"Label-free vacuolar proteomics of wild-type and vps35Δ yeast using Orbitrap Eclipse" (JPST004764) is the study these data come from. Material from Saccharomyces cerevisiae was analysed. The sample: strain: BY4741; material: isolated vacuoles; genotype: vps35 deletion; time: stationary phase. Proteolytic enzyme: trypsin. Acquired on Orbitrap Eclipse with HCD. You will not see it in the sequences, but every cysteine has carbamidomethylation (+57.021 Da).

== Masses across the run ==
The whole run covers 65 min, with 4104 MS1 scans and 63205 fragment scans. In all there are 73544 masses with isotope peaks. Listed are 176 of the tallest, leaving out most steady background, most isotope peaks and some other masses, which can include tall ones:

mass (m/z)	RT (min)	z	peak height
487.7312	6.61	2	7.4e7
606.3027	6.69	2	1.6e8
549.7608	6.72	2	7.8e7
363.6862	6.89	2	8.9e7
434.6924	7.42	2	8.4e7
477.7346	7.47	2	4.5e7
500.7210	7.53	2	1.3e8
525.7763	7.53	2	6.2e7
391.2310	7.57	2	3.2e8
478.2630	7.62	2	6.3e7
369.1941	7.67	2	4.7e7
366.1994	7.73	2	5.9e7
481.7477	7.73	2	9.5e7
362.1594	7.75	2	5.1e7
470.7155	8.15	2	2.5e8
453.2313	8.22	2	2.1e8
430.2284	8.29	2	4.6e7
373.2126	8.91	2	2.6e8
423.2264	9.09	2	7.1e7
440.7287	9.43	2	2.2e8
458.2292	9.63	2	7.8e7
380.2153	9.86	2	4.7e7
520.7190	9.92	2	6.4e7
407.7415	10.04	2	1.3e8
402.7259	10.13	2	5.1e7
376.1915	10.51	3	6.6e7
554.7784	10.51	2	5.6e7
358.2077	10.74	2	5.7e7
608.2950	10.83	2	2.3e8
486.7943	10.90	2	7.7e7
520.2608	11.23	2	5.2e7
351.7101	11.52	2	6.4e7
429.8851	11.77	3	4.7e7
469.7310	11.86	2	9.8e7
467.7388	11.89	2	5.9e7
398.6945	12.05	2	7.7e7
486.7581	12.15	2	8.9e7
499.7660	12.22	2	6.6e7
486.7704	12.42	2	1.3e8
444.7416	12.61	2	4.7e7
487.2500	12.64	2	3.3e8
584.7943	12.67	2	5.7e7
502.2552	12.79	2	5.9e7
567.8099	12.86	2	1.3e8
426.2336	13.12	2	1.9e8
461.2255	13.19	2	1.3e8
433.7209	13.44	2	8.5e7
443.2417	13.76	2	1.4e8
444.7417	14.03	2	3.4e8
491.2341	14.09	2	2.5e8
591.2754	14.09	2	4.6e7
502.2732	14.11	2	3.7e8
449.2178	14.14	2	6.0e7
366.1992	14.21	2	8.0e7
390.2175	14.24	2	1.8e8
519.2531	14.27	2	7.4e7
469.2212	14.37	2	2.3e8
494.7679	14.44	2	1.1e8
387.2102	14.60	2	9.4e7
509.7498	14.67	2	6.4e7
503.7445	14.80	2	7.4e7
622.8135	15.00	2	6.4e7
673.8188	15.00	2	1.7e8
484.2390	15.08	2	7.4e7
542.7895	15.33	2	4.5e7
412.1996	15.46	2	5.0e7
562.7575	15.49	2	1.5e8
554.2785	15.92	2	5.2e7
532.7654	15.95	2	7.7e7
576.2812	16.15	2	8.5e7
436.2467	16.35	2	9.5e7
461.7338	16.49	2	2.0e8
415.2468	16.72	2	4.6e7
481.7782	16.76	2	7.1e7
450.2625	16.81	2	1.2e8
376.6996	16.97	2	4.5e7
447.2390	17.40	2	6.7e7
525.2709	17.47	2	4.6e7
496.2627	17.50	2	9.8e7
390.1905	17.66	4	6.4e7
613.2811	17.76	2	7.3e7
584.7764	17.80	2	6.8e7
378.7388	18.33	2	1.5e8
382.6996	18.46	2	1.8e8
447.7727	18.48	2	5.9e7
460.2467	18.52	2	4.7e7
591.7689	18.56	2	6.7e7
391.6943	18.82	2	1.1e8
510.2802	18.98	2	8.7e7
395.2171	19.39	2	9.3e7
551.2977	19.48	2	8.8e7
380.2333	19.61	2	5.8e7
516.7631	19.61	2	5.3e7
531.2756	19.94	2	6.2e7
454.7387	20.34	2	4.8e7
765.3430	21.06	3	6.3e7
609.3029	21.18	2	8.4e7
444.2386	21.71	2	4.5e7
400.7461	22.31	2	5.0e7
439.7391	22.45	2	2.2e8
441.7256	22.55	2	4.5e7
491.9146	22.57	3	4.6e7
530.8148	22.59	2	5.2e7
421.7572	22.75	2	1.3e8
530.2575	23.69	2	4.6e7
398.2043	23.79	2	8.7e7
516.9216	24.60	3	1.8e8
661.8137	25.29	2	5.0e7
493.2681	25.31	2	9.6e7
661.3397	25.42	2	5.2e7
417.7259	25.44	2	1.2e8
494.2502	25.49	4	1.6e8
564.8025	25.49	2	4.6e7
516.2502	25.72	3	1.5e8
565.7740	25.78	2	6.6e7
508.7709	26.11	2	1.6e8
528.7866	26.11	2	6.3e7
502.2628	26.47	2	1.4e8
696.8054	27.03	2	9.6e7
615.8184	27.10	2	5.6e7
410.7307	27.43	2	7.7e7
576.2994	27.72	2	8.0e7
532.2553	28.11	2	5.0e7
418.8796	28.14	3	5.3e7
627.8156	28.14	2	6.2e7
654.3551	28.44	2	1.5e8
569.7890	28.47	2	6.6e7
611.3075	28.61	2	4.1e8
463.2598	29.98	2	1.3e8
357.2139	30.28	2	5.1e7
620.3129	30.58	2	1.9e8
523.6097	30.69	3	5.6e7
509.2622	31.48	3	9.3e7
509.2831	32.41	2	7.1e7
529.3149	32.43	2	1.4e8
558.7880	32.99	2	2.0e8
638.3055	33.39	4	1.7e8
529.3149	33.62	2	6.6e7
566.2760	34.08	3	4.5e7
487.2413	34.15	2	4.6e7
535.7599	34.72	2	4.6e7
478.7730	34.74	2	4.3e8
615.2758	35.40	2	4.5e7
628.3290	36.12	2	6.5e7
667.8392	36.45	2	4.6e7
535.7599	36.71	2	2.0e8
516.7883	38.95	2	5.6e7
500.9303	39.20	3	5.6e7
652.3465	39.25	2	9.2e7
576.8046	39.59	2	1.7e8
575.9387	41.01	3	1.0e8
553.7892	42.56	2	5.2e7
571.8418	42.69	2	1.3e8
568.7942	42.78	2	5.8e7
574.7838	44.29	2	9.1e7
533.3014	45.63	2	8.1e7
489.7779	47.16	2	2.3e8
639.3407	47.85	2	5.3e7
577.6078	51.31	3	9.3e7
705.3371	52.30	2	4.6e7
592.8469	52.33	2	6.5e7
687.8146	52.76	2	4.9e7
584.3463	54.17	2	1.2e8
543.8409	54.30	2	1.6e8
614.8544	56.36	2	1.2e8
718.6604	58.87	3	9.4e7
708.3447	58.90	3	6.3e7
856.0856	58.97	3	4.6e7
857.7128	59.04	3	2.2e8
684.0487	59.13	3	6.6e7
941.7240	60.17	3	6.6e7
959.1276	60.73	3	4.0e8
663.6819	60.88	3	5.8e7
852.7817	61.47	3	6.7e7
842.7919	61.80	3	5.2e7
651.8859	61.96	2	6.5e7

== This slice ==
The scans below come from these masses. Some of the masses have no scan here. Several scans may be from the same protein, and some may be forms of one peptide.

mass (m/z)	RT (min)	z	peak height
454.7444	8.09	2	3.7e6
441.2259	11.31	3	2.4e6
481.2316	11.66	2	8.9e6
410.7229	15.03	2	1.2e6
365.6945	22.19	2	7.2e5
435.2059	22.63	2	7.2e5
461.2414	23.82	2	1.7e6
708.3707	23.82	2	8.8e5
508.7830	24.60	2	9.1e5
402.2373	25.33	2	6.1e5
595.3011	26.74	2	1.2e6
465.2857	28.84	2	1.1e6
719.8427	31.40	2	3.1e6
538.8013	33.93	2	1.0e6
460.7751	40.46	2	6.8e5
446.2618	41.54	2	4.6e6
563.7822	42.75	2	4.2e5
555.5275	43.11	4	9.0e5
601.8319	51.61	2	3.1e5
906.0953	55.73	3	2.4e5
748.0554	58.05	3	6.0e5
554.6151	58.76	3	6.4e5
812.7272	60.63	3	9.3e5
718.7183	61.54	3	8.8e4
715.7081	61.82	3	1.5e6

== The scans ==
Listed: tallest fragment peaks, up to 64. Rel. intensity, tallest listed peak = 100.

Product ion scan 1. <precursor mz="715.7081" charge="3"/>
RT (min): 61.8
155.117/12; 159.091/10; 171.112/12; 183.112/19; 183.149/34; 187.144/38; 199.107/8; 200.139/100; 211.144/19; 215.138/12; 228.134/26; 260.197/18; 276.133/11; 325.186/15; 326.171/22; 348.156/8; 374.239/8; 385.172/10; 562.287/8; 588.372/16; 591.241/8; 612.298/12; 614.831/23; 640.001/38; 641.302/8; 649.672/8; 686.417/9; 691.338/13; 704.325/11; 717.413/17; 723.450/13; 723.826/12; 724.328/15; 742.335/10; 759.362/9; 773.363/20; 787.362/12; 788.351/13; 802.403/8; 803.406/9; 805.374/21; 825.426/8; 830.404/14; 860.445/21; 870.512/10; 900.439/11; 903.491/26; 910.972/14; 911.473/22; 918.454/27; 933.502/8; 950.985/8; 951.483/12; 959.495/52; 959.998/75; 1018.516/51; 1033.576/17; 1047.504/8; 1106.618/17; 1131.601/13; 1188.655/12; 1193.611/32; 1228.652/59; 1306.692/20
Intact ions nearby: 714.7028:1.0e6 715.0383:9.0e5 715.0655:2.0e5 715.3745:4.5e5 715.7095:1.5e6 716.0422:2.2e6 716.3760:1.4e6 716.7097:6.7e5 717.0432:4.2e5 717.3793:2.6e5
Interpreted peaks: 260.20 y2, 187.14 y3^2, 723.45 y6, 870.51 y7, 1033.58 y8, 1193.61 y9, 1306.69 y10, 860.45 y14^2, 910.97 y15^2, 959.50 y16^2, 640.00 y16^3, 228.13 b2, 325.19 b3, 612.30 b6, 950.99 y16-17^2, 200.14 a2, 385.17 int(PTAD), 911.47 y15^2 isotope, 951.48 y16-17^2 isotope, 960.00 y16^2 isotope
Candidates, best first:
1. NLPTADNLLCYFHNVILK | almost certain, 99%

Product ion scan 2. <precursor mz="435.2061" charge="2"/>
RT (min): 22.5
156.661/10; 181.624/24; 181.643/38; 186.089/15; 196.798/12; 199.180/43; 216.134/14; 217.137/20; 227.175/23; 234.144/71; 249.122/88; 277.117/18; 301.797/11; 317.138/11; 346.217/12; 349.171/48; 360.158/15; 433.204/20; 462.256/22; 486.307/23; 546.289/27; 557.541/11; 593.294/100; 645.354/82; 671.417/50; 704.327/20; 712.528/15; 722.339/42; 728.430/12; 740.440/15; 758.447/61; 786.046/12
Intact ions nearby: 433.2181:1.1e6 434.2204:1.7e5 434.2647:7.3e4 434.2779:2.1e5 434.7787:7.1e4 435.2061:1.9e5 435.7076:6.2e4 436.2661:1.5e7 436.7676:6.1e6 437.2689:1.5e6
Interpreted peaks: 234.14 y2, 349.17 y3, 462.26 y4, 593.29 y5, 722.34 y6, 277.12 b2, 216.13 y2-18, 704.33 y6-18, 249.12 a2, 360.16 int(MID)
Candidates, best first:
1. FEMIDSK | almost certain, 99%

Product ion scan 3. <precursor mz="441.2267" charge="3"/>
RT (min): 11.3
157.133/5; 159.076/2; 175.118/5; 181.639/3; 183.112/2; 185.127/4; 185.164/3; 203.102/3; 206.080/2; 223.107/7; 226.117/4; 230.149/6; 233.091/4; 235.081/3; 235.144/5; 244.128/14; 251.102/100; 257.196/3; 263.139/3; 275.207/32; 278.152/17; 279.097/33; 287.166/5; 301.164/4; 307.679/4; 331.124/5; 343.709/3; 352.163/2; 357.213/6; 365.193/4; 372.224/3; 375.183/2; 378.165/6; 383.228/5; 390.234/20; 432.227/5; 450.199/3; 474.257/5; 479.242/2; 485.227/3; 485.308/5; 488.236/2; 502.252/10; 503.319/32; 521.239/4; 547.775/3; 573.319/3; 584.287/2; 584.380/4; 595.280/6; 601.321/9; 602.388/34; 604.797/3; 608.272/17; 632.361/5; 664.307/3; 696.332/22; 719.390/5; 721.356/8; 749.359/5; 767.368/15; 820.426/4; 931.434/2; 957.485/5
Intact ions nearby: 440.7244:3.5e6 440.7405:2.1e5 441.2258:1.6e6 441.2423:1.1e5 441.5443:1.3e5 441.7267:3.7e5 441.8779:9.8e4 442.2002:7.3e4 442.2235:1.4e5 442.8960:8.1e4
Interpreted peaks: 278.15 y2, 450.20 y4, 521.24 y5, 608.27 y6, 721.36 y7, 820.43 y8, 957.49 y9, 479.24 y9^2, 547.78 y10^2, 604.80 y11^2, 365.19 b3, 502.25 b4, 601.32 b5, 301.16 b5^2, 485.23 b4-17, 474.26 a4
Candidates, best first:
1. INHHVISAGDMK | almost certain, 99%

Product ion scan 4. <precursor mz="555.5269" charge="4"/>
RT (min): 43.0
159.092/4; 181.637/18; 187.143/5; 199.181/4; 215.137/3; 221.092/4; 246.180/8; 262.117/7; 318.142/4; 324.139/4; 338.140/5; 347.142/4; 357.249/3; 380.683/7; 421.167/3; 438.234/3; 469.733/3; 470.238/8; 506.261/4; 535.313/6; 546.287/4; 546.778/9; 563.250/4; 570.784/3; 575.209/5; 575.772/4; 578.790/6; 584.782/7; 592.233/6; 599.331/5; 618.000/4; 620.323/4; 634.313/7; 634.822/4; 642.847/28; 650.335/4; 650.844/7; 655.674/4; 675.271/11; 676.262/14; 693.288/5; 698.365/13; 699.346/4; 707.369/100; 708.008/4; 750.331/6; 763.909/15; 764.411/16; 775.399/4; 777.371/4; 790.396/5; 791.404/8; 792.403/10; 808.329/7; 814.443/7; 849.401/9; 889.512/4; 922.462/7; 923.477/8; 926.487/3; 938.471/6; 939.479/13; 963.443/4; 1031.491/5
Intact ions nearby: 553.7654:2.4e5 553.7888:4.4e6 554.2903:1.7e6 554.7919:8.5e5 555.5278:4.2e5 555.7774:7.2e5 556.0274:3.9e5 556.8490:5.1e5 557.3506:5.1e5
Interpreted peaks: 246.18 y2, 599.33 y10^2, 642.85 y11^2, 707.37 y12^2, 763.91 y13^2, 814.44 y14^2, 221.09 b2, 421.17 b4, 592.23 b6, 693.29 b7, 698.37 y12-18^2, 926.49 y17-18^2, 575.21 b6-17, 675.27 b7-18, 676.26 b7-17, 187.14 int(TI-28), 215.14 int(TI), 764.41 y13^2 isotope
Candidates, best first:
1. YGEAGNTIESELRDVTTHVK | highly likely, 90%

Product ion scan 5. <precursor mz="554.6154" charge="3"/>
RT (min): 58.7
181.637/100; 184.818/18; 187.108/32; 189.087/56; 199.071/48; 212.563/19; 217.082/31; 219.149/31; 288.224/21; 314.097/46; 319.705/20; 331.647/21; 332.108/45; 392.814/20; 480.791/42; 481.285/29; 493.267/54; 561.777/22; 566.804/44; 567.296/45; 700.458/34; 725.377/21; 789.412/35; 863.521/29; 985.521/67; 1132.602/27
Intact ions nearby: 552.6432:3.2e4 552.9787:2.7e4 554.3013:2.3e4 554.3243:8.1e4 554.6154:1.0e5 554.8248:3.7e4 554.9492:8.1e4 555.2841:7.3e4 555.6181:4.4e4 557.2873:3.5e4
Interpreted peaks: 789.41 y6, 985.52 y8, 493.27 y8^2, 1132.60 y9, 566.80 y9^2, 217.08 b2, 332.11 b3, 199.07 b2-18, 314.10 b3-18, 189.09 a2, 725.38 int(PVHFLM)
Candidates, best first:
1. DTDVVFPVHFLMNK | highly likely, 90%

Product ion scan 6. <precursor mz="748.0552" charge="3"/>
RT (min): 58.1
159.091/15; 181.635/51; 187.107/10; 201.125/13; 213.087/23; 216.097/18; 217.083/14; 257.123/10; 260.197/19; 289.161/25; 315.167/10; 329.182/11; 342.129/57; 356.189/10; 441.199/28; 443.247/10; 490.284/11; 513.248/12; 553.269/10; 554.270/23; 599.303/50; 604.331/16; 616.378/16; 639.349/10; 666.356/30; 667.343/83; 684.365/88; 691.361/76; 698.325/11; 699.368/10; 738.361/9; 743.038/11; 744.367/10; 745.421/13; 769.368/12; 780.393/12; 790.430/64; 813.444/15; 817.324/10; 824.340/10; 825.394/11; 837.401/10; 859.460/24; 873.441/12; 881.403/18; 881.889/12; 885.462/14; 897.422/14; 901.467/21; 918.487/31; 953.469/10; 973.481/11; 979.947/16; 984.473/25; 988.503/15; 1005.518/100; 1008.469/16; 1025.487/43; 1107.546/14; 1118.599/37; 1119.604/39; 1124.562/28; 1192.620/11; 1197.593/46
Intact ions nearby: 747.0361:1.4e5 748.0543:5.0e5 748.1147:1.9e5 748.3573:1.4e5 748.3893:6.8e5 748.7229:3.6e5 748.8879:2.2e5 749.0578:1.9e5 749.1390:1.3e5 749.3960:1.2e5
Interpreted peaks: 260.20 y2, 490.28 y4, 604.33 y5, 691.36 y6, 790.43 y7, 918.49 y8, 1005.52 y9, 1118.60 y10, 257.12 b2, 356.19 b3, 684.37 b6, 1025.49 b9, 1124.56 b10, 901.47 y8-17, 988.50 y9-17, 553.27 b5-18, 666.36 b6-18, 667.34 b6-17, 1008.47 b9-17, 187.11 int(VS), 201.13 int(VT), 213.09 int(PD), 216.10 int(TN), 315.17 int(VTN), 329.18 int(QVT), 342.13 int(PDE), 441.20 int(PDEV), 1119.60 y10 isotope
Candidates, best first:
1. QQVTNIPDEVLSQVSNTEIK | almost certain, 99%

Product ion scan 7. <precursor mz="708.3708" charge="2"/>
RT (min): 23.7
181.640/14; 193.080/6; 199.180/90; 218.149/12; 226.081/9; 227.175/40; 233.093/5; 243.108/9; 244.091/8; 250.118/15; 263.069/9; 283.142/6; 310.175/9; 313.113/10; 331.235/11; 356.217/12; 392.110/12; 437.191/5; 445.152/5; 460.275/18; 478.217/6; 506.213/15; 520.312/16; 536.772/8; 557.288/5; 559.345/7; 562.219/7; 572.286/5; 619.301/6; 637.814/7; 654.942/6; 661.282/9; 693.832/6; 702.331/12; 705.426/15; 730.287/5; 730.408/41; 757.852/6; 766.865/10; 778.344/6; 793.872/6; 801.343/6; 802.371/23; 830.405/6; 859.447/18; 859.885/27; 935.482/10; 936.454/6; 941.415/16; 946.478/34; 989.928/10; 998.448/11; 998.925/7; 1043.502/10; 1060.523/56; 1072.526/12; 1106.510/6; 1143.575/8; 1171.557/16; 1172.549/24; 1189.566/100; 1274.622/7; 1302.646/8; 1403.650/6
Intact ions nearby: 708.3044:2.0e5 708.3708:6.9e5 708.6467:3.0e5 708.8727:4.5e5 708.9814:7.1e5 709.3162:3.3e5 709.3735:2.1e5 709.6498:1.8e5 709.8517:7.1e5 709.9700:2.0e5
Interpreted peaks: 218.15 y2, 331.24 y3, 460.28 y4, 559.35 y5, 730.41 y7, 859.45 y8, 946.48 y9, 1060.52 y10, 1189.57 y11, 1302.65 y12, 227.18 b2, 356.22 b3, 557.29 b5, 1043.50 y10-17, 1171.56 y11-18, 1172.55 y11-17, 199.18 a2, 226.08 int(EN-18), 244.09 int(EN)
Candidates, best first:
1. IIENSEGNVELAK | almost certain, 99%

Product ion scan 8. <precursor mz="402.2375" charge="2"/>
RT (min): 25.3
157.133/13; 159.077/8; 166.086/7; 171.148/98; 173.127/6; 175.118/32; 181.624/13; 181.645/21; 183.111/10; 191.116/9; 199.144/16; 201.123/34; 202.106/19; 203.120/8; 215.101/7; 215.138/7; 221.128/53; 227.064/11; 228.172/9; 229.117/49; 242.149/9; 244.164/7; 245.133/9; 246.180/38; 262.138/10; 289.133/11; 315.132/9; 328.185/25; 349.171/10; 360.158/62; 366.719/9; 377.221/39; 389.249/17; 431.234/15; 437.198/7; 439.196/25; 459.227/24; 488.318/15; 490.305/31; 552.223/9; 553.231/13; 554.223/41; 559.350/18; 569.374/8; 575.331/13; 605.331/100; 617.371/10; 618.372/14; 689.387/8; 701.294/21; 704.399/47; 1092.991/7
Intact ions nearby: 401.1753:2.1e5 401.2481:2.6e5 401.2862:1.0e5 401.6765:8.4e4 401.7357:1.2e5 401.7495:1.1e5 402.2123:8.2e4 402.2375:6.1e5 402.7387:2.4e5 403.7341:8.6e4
Interpreted peaks: 246.18 y2, 377.22 y3, 490.31 y4, 605.33 y5, 704.40 y6, 199.14 b2, 228.17 y2-18, 171.15 a2, 328.19 int(VDI), 360.16 int(DIM), 459.23 int(VDIM)
Candidates, best first:
1. VVDIMVK | highly likely, 95%

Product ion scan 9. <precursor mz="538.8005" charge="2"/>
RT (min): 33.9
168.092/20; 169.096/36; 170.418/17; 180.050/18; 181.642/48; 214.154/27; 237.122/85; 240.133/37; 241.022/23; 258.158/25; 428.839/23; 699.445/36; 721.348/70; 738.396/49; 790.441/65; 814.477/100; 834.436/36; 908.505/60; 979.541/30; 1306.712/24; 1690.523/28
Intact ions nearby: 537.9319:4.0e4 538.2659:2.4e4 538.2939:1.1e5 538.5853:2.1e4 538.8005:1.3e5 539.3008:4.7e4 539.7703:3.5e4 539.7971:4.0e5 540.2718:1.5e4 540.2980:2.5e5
Interpreted peaks: none
Candidates, best first: no confident match

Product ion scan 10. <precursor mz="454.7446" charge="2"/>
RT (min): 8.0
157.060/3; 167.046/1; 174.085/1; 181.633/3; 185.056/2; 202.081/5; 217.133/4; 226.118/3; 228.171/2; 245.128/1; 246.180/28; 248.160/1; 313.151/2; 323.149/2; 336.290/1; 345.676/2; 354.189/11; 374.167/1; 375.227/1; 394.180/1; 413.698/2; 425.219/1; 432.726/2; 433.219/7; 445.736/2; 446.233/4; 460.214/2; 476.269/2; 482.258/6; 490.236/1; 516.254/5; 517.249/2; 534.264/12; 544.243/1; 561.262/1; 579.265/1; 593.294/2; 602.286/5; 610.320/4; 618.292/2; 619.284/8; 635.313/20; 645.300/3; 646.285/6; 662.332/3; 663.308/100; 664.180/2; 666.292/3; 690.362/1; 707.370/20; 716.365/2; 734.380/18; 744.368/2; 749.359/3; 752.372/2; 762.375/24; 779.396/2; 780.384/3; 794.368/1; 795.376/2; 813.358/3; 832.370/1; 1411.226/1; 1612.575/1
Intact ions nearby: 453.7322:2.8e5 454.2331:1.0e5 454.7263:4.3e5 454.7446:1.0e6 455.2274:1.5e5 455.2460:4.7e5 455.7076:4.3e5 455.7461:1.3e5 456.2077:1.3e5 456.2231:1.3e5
Interpreted peaks: 246.18 y2, 375.23 y3, 476.27 y4, 752.37 y6, 433.22 b3, 534.26 b4, 663.31 b5, 762.38 b6, 228.17 y2-18, 516.25 b4-18, 645.30 b5-18, 646.29 b5-17, 323.15 b5-18^2, 744.37 b6-18, 635.31 a5, 734.38 a6, 445.74 prec-18^2, 446.23 prec-17^2
Candidates, best first:
1. RFETEVK | almost certain, 99%

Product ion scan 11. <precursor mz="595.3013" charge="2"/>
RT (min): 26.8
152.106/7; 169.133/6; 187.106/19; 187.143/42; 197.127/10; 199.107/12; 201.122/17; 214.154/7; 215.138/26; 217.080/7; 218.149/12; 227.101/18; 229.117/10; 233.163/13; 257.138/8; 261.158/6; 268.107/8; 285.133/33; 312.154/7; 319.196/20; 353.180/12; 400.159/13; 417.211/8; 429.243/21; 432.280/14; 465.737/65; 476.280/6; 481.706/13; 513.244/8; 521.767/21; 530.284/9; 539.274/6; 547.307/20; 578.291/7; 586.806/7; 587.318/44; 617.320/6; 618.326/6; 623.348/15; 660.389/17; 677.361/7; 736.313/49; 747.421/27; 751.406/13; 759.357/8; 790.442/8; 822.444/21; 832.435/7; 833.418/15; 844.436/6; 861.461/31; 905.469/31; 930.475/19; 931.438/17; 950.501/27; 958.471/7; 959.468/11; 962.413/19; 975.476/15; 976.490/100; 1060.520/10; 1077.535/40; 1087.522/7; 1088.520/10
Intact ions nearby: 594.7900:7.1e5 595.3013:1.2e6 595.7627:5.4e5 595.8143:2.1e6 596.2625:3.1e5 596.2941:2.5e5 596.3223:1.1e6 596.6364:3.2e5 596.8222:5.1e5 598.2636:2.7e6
Interpreted peaks: 218.15 y2, 429.24 y4, 677.36 y6, 790.44 y7, 905.47 y8, 521.77 y9^2, 285.13 b2, 400.16 b3, 513.24 b4, 201.12 y2-17, 257.14 a2
Candidates, best first:
1. FHDLFTPNAK | almost certain, 99%
Probably mixed in: LTDNSLDITAK (2+, m/z 595.82): 215.14 b2, 319.20 y3, 432.28 y4, 547.31 y5, 660.39 y6, 747.42 y7, 861.46 y8, 976.49 y9, 1077.54 y10

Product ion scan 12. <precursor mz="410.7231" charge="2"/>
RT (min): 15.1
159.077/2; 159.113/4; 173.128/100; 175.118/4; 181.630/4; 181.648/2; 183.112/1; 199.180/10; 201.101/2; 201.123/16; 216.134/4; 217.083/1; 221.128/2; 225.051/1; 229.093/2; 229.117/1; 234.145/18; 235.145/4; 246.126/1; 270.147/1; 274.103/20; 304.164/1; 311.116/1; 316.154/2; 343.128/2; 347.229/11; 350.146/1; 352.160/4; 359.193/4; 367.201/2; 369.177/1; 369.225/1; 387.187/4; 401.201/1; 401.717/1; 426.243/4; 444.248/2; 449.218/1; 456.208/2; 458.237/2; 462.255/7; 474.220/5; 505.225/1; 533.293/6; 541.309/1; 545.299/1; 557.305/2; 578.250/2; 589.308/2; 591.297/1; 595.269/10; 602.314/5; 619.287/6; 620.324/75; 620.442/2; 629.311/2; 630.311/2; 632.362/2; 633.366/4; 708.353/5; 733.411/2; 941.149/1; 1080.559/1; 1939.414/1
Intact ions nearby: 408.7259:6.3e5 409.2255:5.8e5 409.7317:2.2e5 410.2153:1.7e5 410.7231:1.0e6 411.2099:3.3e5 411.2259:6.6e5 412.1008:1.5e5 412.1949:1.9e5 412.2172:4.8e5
Interpreted peaks: 234.15 y2, 347.23 y3, 462.26 y4, 533.29 y5, 620.32 y6, 733.41 y7, 201.12 b2, 359.19 b4, 474.22 b5, 216.13 y2-18, 444.25 y4-18, 602.31 y6-18, 183.11 b2-18, 270.15 b3-18, 456.21 b5-18, 173.13 a2, 401.72 prec-18^2, 159.08 int(SA), 229.12 int(DL), 274.10 int(SAD), 387.19 int(LSAD)
Candidates, best first:
1. SLSADLSK | almost certain, 99%

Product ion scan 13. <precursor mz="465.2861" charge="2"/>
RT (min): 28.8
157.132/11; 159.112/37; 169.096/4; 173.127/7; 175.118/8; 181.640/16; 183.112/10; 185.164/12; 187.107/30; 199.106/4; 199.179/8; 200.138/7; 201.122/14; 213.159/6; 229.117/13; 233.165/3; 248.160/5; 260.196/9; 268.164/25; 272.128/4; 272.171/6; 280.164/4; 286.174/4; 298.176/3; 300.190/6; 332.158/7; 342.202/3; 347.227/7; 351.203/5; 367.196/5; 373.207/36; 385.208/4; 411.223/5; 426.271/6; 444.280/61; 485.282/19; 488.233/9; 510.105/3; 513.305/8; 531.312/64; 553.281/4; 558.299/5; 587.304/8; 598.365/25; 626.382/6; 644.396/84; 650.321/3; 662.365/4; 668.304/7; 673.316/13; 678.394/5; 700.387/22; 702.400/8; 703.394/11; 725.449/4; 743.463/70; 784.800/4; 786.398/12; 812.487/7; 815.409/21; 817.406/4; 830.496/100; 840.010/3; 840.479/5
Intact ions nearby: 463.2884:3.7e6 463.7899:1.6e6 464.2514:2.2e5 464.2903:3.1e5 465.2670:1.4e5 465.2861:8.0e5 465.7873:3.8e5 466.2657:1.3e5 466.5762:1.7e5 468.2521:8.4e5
Interpreted peaks: 260.20 y2, 347.23 y3, 444.28 y4, 531.31 y5, 644.40 y6, 743.46 y7, 830.50 y8, 187.11 b2, 286.17 b3, 426.27 y4-18, 513.31 y5-18, 626.38 y6-18, 725.45 y7-18, 812.49 y8-18, 169.10 b2-18, 268.16 b3-18, 159.11 a2, 173.13 int(LS-28), 183.11 int(LS-18), 185.16 int(VL-28), 201.12 int(LS), 213.16 int(VL), 280.16 int(LSP-18), 298.18 int(LSP), 300.19 int(SVL), 385.21 int(LSPS)
Candidates, best first:
1. VSVLSPSLK | almost certain, 99%

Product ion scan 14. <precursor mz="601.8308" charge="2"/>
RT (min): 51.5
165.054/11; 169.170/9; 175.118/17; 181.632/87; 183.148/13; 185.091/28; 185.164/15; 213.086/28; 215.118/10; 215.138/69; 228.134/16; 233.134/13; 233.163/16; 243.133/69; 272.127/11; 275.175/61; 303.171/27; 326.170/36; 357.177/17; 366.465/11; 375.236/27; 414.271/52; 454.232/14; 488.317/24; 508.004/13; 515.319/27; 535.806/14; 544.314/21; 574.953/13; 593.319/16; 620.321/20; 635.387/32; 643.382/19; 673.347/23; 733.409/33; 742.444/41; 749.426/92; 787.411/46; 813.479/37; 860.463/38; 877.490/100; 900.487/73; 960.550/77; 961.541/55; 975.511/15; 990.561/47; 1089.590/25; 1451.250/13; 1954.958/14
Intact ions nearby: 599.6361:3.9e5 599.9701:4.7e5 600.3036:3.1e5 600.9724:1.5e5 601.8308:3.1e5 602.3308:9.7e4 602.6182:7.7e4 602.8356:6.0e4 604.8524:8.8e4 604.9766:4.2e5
Interpreted peaks: 175.12 y1, 375.24 y3, 488.32 y4, 635.39 y5, 749.43 y6, 877.49 y7, 990.56 y8, 544.31 y9^2, 213.09 b2, 326.17 b3, 454.23 b4, 860.46 y7-17, 535.81 y9-17^2, 185.09 a2, 593.32 prec-17^2
Candidates, best first:
1. DPLQNFIISR | almost certain, 99%

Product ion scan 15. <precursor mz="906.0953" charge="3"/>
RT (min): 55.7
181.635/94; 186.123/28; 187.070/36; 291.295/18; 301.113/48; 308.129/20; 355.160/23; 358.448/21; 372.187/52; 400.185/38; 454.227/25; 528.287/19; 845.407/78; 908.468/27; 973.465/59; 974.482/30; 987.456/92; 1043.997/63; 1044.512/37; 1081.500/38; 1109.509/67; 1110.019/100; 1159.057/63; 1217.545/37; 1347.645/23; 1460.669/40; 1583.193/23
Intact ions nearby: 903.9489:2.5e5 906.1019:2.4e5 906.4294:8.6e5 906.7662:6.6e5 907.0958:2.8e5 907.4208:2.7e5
Interpreted peaks: 845.41 y7, 973.47 y8, 1217.55 y10, 1460.67 y12, 987.46 y17^2, 1044.00 y18^2, 1109.51 y19^2, 1159.06 y20^2, 187.07 b2, 301.11 b3, 400.19 b4, 372.19 a4, 454.23 int(DQPL), 1110.02 y19^2 isotope
Candidates, best first:
1. GENVVMLGEVDIDKEDQPLEAMER | highly likely, 90%

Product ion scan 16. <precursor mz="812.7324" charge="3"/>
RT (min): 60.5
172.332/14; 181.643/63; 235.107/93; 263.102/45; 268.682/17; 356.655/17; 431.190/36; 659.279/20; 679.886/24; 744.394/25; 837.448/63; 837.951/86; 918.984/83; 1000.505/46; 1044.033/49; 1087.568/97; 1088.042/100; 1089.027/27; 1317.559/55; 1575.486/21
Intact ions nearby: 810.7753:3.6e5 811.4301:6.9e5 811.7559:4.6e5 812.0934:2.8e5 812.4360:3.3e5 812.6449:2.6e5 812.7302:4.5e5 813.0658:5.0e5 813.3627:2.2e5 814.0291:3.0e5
Interpreted peaks: 679.89 y11^2, 744.39 y12^2, 837.45 y14^2, 918.98 y15^2, 1000.51 y16^2, 1044.03 y17^2, 1087.57 y18^2, 263.10 b2, 1088.04 b18^2, 235.11 a2, 837.95 y14^2 isotope
Candidates, best first:
1. DFSSYYSVERDPLQNFIISR | highly likely, 90%

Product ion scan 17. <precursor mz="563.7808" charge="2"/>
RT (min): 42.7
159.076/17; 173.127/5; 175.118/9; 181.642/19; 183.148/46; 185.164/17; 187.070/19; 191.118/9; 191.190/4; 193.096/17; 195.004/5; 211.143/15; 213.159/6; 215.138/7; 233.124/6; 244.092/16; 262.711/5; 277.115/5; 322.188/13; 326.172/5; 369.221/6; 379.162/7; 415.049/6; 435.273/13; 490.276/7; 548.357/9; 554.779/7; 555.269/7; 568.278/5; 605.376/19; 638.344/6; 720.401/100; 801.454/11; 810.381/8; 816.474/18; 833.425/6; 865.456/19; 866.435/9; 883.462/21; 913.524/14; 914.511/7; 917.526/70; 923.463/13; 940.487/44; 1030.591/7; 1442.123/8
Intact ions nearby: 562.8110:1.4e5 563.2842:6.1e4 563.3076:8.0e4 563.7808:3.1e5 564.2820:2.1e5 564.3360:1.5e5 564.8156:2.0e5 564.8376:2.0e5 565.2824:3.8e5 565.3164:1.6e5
Interpreted peaks: 175.12 y1, 322.19 y2, 435.27 y3, 548.36 y4, 605.38 y5, 720.40 y6, 883.46 y7, 940.49 y8, 187.07 b2, 244.09 b3, 866.44 y7-17, 923.46 y8-17, 159.08 a2, 554.78 prec-18^2, 555.27 prec-17^2
Candidates, best first:
1. GEGYN[Deamidated]GLLFR | almost certain, 99%

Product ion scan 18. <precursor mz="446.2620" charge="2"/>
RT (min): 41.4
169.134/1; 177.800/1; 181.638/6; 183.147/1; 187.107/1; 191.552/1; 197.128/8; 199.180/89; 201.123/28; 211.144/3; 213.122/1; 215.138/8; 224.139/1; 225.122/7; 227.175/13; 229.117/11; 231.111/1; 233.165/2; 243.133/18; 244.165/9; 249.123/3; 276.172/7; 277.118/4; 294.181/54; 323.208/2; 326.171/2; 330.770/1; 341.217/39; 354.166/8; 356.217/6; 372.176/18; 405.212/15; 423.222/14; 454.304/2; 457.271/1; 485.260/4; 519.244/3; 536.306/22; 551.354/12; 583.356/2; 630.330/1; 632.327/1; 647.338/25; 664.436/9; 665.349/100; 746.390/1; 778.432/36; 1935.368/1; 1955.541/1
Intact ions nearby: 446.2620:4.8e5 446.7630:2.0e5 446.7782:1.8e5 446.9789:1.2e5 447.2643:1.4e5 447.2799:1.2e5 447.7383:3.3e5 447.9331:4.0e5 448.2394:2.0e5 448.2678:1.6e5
Interpreted peaks: 294.18 y2, 423.22 y3, 536.31 y4, 665.35 y5, 778.43 y6, 227.18 b2, 356.22 b3, 276.17 y2-18, 405.21 y3-18, 647.34 y5-18, 199.18 a2, 215.14 int(IE-28), 225.12 int(IE-18), 243.13 int(IE), 249.12 int(EF-28), 277.12 int(EF), 354.17 int(ELE-18), 372.18 int(ELE), 485.26 int(IELE), 519.24 int(ELEF)
Candidates, best first:
1. LIELEFK | almost certain, 99%

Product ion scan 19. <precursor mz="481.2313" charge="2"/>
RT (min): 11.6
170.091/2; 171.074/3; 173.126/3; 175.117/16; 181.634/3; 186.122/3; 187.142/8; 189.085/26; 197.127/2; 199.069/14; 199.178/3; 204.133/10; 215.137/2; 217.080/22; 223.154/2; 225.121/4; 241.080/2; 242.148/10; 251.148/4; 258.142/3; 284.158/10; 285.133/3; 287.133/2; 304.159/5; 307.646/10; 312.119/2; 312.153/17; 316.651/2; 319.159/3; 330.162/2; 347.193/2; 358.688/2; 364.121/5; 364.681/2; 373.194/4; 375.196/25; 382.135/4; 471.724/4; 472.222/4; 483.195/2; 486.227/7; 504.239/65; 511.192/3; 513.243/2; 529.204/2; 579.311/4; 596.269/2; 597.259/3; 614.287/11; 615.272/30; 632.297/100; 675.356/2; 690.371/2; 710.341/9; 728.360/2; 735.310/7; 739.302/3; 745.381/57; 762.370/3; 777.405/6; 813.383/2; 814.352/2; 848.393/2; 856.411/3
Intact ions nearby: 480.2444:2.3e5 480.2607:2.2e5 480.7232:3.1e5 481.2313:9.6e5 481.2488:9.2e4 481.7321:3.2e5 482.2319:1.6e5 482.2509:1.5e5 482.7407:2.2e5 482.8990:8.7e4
Interpreted peaks: 175.12 y1, 304.16 y2, 375.20 y3, 504.24 y4, 632.30 y5, 316.65 y5^2, 745.38 y6, 373.19 y6^2, 217.08 b2, 330.16 b3, 287.13 y2-17, 486.23 y4-18, 614.29 y5-18, 615.27 y5-17, 307.65 y5-18^2, 728.36 y6-17, 364.68 y6-17^2, 199.07 b2-18, 312.15 b3-18, 189.09 a2, 472.22 prec-18^2, 187.14 int(TL-28), 197.13 int(TL-18), 215.14 int(TL), 242.15 int(LQ)
Candidates, best first:
1. DTLQEAER | almost certain, 99%
Probably mixed in: EDHFIDGK (2+, m/z 480.72): 204.13 y2, 319.16 y3, 382.14 b3, 529.20 b4, 579.31 y5

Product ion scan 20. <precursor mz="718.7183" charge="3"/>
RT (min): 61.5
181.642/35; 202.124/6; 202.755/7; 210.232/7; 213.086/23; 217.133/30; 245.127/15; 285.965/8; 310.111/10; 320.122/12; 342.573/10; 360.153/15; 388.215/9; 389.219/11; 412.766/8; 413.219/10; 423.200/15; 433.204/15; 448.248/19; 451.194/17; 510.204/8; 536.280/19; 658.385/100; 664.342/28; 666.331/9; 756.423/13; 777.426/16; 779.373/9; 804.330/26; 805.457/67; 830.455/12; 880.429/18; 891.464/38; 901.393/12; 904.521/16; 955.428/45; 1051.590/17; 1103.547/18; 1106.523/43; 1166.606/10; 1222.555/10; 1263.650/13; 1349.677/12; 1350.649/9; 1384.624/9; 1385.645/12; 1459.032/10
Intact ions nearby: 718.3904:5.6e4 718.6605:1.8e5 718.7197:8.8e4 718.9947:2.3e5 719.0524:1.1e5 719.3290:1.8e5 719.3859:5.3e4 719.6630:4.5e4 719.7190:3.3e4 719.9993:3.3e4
Interpreted peaks: 448.25 y4, 658.39 y6, 805.46 y7, 904.52 y8, 1051.59 y9, 1166.61 y10, 1263.65 y11, 310.11 b3, 423.20 b4, 536.28 b5, 664.34 b6, 777.43 b7, 389.22 b7^2, 891.46 b8, 1103.55 b10, 1349.68 b12, 245.13 y2-17, 666.33 b12-18^2, 213.09 int(PD), 360.15 int(PDF)
Candidates, best first:
1. DGHLIQLNPDFVFPIVSSR | highly likely, 90%

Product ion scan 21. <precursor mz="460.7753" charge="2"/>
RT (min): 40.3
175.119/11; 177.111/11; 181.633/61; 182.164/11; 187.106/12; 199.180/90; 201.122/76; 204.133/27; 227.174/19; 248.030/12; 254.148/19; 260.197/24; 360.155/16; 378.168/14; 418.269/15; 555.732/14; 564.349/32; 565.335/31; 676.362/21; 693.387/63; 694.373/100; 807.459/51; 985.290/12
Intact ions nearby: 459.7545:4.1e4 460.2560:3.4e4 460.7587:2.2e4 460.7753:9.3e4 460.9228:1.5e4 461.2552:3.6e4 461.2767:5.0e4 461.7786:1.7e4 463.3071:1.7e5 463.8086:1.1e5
Interpreted peaks: 204.13 y2, 418.27 y4, 565.34 y5, 694.37 y6, 807.46 y7, 227.17 b2, 187.11 y2-17, 201.12 y4-17^2, 676.36 y6-18, 199.18 a2
Candidates, best first:
1. IIEFTLGK | highly likely, 95%

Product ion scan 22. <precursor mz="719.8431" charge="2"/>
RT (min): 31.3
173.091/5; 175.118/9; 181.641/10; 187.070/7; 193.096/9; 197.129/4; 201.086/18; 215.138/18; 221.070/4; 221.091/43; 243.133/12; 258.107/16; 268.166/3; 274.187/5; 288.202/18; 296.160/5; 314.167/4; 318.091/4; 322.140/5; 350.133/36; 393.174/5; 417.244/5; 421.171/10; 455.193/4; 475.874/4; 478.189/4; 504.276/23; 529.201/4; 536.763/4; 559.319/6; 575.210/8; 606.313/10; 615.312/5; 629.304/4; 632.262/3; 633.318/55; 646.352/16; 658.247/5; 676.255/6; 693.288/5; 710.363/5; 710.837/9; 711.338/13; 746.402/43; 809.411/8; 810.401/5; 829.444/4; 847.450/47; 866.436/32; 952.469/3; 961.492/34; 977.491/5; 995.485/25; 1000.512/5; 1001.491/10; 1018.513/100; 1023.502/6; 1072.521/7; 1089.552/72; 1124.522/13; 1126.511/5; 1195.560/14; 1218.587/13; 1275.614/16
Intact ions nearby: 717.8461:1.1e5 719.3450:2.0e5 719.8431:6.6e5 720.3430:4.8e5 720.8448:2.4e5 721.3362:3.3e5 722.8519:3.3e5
Relative to scan 4, this peptide measures about 780.41 Da lighter. The peaks in common include that scan's b2, b4 and b7.
Interpreted peaks: 175.12 y1, 288.20 y2, 417.24 y3, 504.28 y4, 633.32 y5, 746.40 y6, 847.45 y7, 961.49 y8, 1018.51 y9, 1089.55 y10, 1218.59 y11, 1275.61 y12, 221.09 b2, 350.13 b3, 421.17 b4, 478.19 b5, 693.29 b7, 615.31 y5-18, 829.44 y7-18, 1000.51 y9-18, 1001.49 y9-17, 1072.52 y10-17, 536.76 y10-17^2, 629.30 y12-18^2, 575.21 b6-17, 676.26 b7-17, 193.10 a2, 322.14 a3, 393.17 a4, 710.84 prec-18^2, 173.09 int(EA-28), 187.07 int(GE), 197.13 int(TI-18), 201.09 int(EA), 215.14 int(TI), 243.13 int(IE), 258.11 int(GEA), 711.34 prec-18^2 isotope
Candidates, best first:
1. YGEAGNTIESELR | almost certain, 99%

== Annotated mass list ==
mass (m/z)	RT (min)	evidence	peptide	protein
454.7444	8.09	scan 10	RFETEVK	SEC66
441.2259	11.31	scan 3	INHHVISAGDMK	YMR209C
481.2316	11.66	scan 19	DTLQEAER	SEC66
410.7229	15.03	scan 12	SLSADLSK	YMR209C
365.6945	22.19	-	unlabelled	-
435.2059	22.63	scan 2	FEMIDSK	NUP157
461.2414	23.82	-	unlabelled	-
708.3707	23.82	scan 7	IIENSEGNVELAK	NUP157
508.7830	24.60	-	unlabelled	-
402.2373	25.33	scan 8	VVDIMVK	NUP157 (or a close relative)
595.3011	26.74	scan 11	FHDLFTPNAK	NUP157
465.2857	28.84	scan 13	VSVLSPSLK	YMR209C
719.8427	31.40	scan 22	YGEAGNTIESELR	NUP157
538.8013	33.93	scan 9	unlabelled	-
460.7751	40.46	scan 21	IIEFTLGK	YMR209C
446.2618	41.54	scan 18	LIELEFK	SEC66
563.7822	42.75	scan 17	GEGYN[Deamidated]GLLFR	YMR209C
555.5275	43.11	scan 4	YGEAGNTIESELRDVTTHVK	NUP157
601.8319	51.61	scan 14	DPLQNFIISR	YMR209C
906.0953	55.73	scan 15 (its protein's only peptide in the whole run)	GENVVMLGEVDIDKEDQPLEAMER	LSM1 (rests on one peptide)
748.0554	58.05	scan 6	QQVTNIPDEVLSQVSNTEIK	NUP157
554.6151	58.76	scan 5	DTDVVFPVHFLMNK	NUP157
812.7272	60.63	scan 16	DFSSYYSVERDPLQNFIISR	YMR209C
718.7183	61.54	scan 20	DGHLIQLNPDFVFPIVSSR	YMR209C
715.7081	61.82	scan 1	NLPTADNLLCYFHNVILK	ICE2

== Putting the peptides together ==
- Scans 2, 4, 5, 6, 7, 8, 11 and 22: 8 peptides of Nucleoporin NUP157 (NUP157, P40064). These scans cover residues 62-81, 141-160, 849-858, 916-922, 950-956, 1278-1291 and 1328-1340 of its 1391 residues. 1 of the peptides could also come from a close relative.
- Scans 3, 12, 13, 14, 16, 17, 20 and 21: 8 peptides of Uncharacterized protein YMR209C (YMR209C, Q03648). These scans cover residues 49-57, 99-108, 147-154, 182-200, 216-247 and 319-326 of its 457 residues.
- Scans 10, 18 and 19: 3 peptides of Translocation protein SEC66 (SEC66, P33754). These scans cover residues 133-154 of its 206 residues.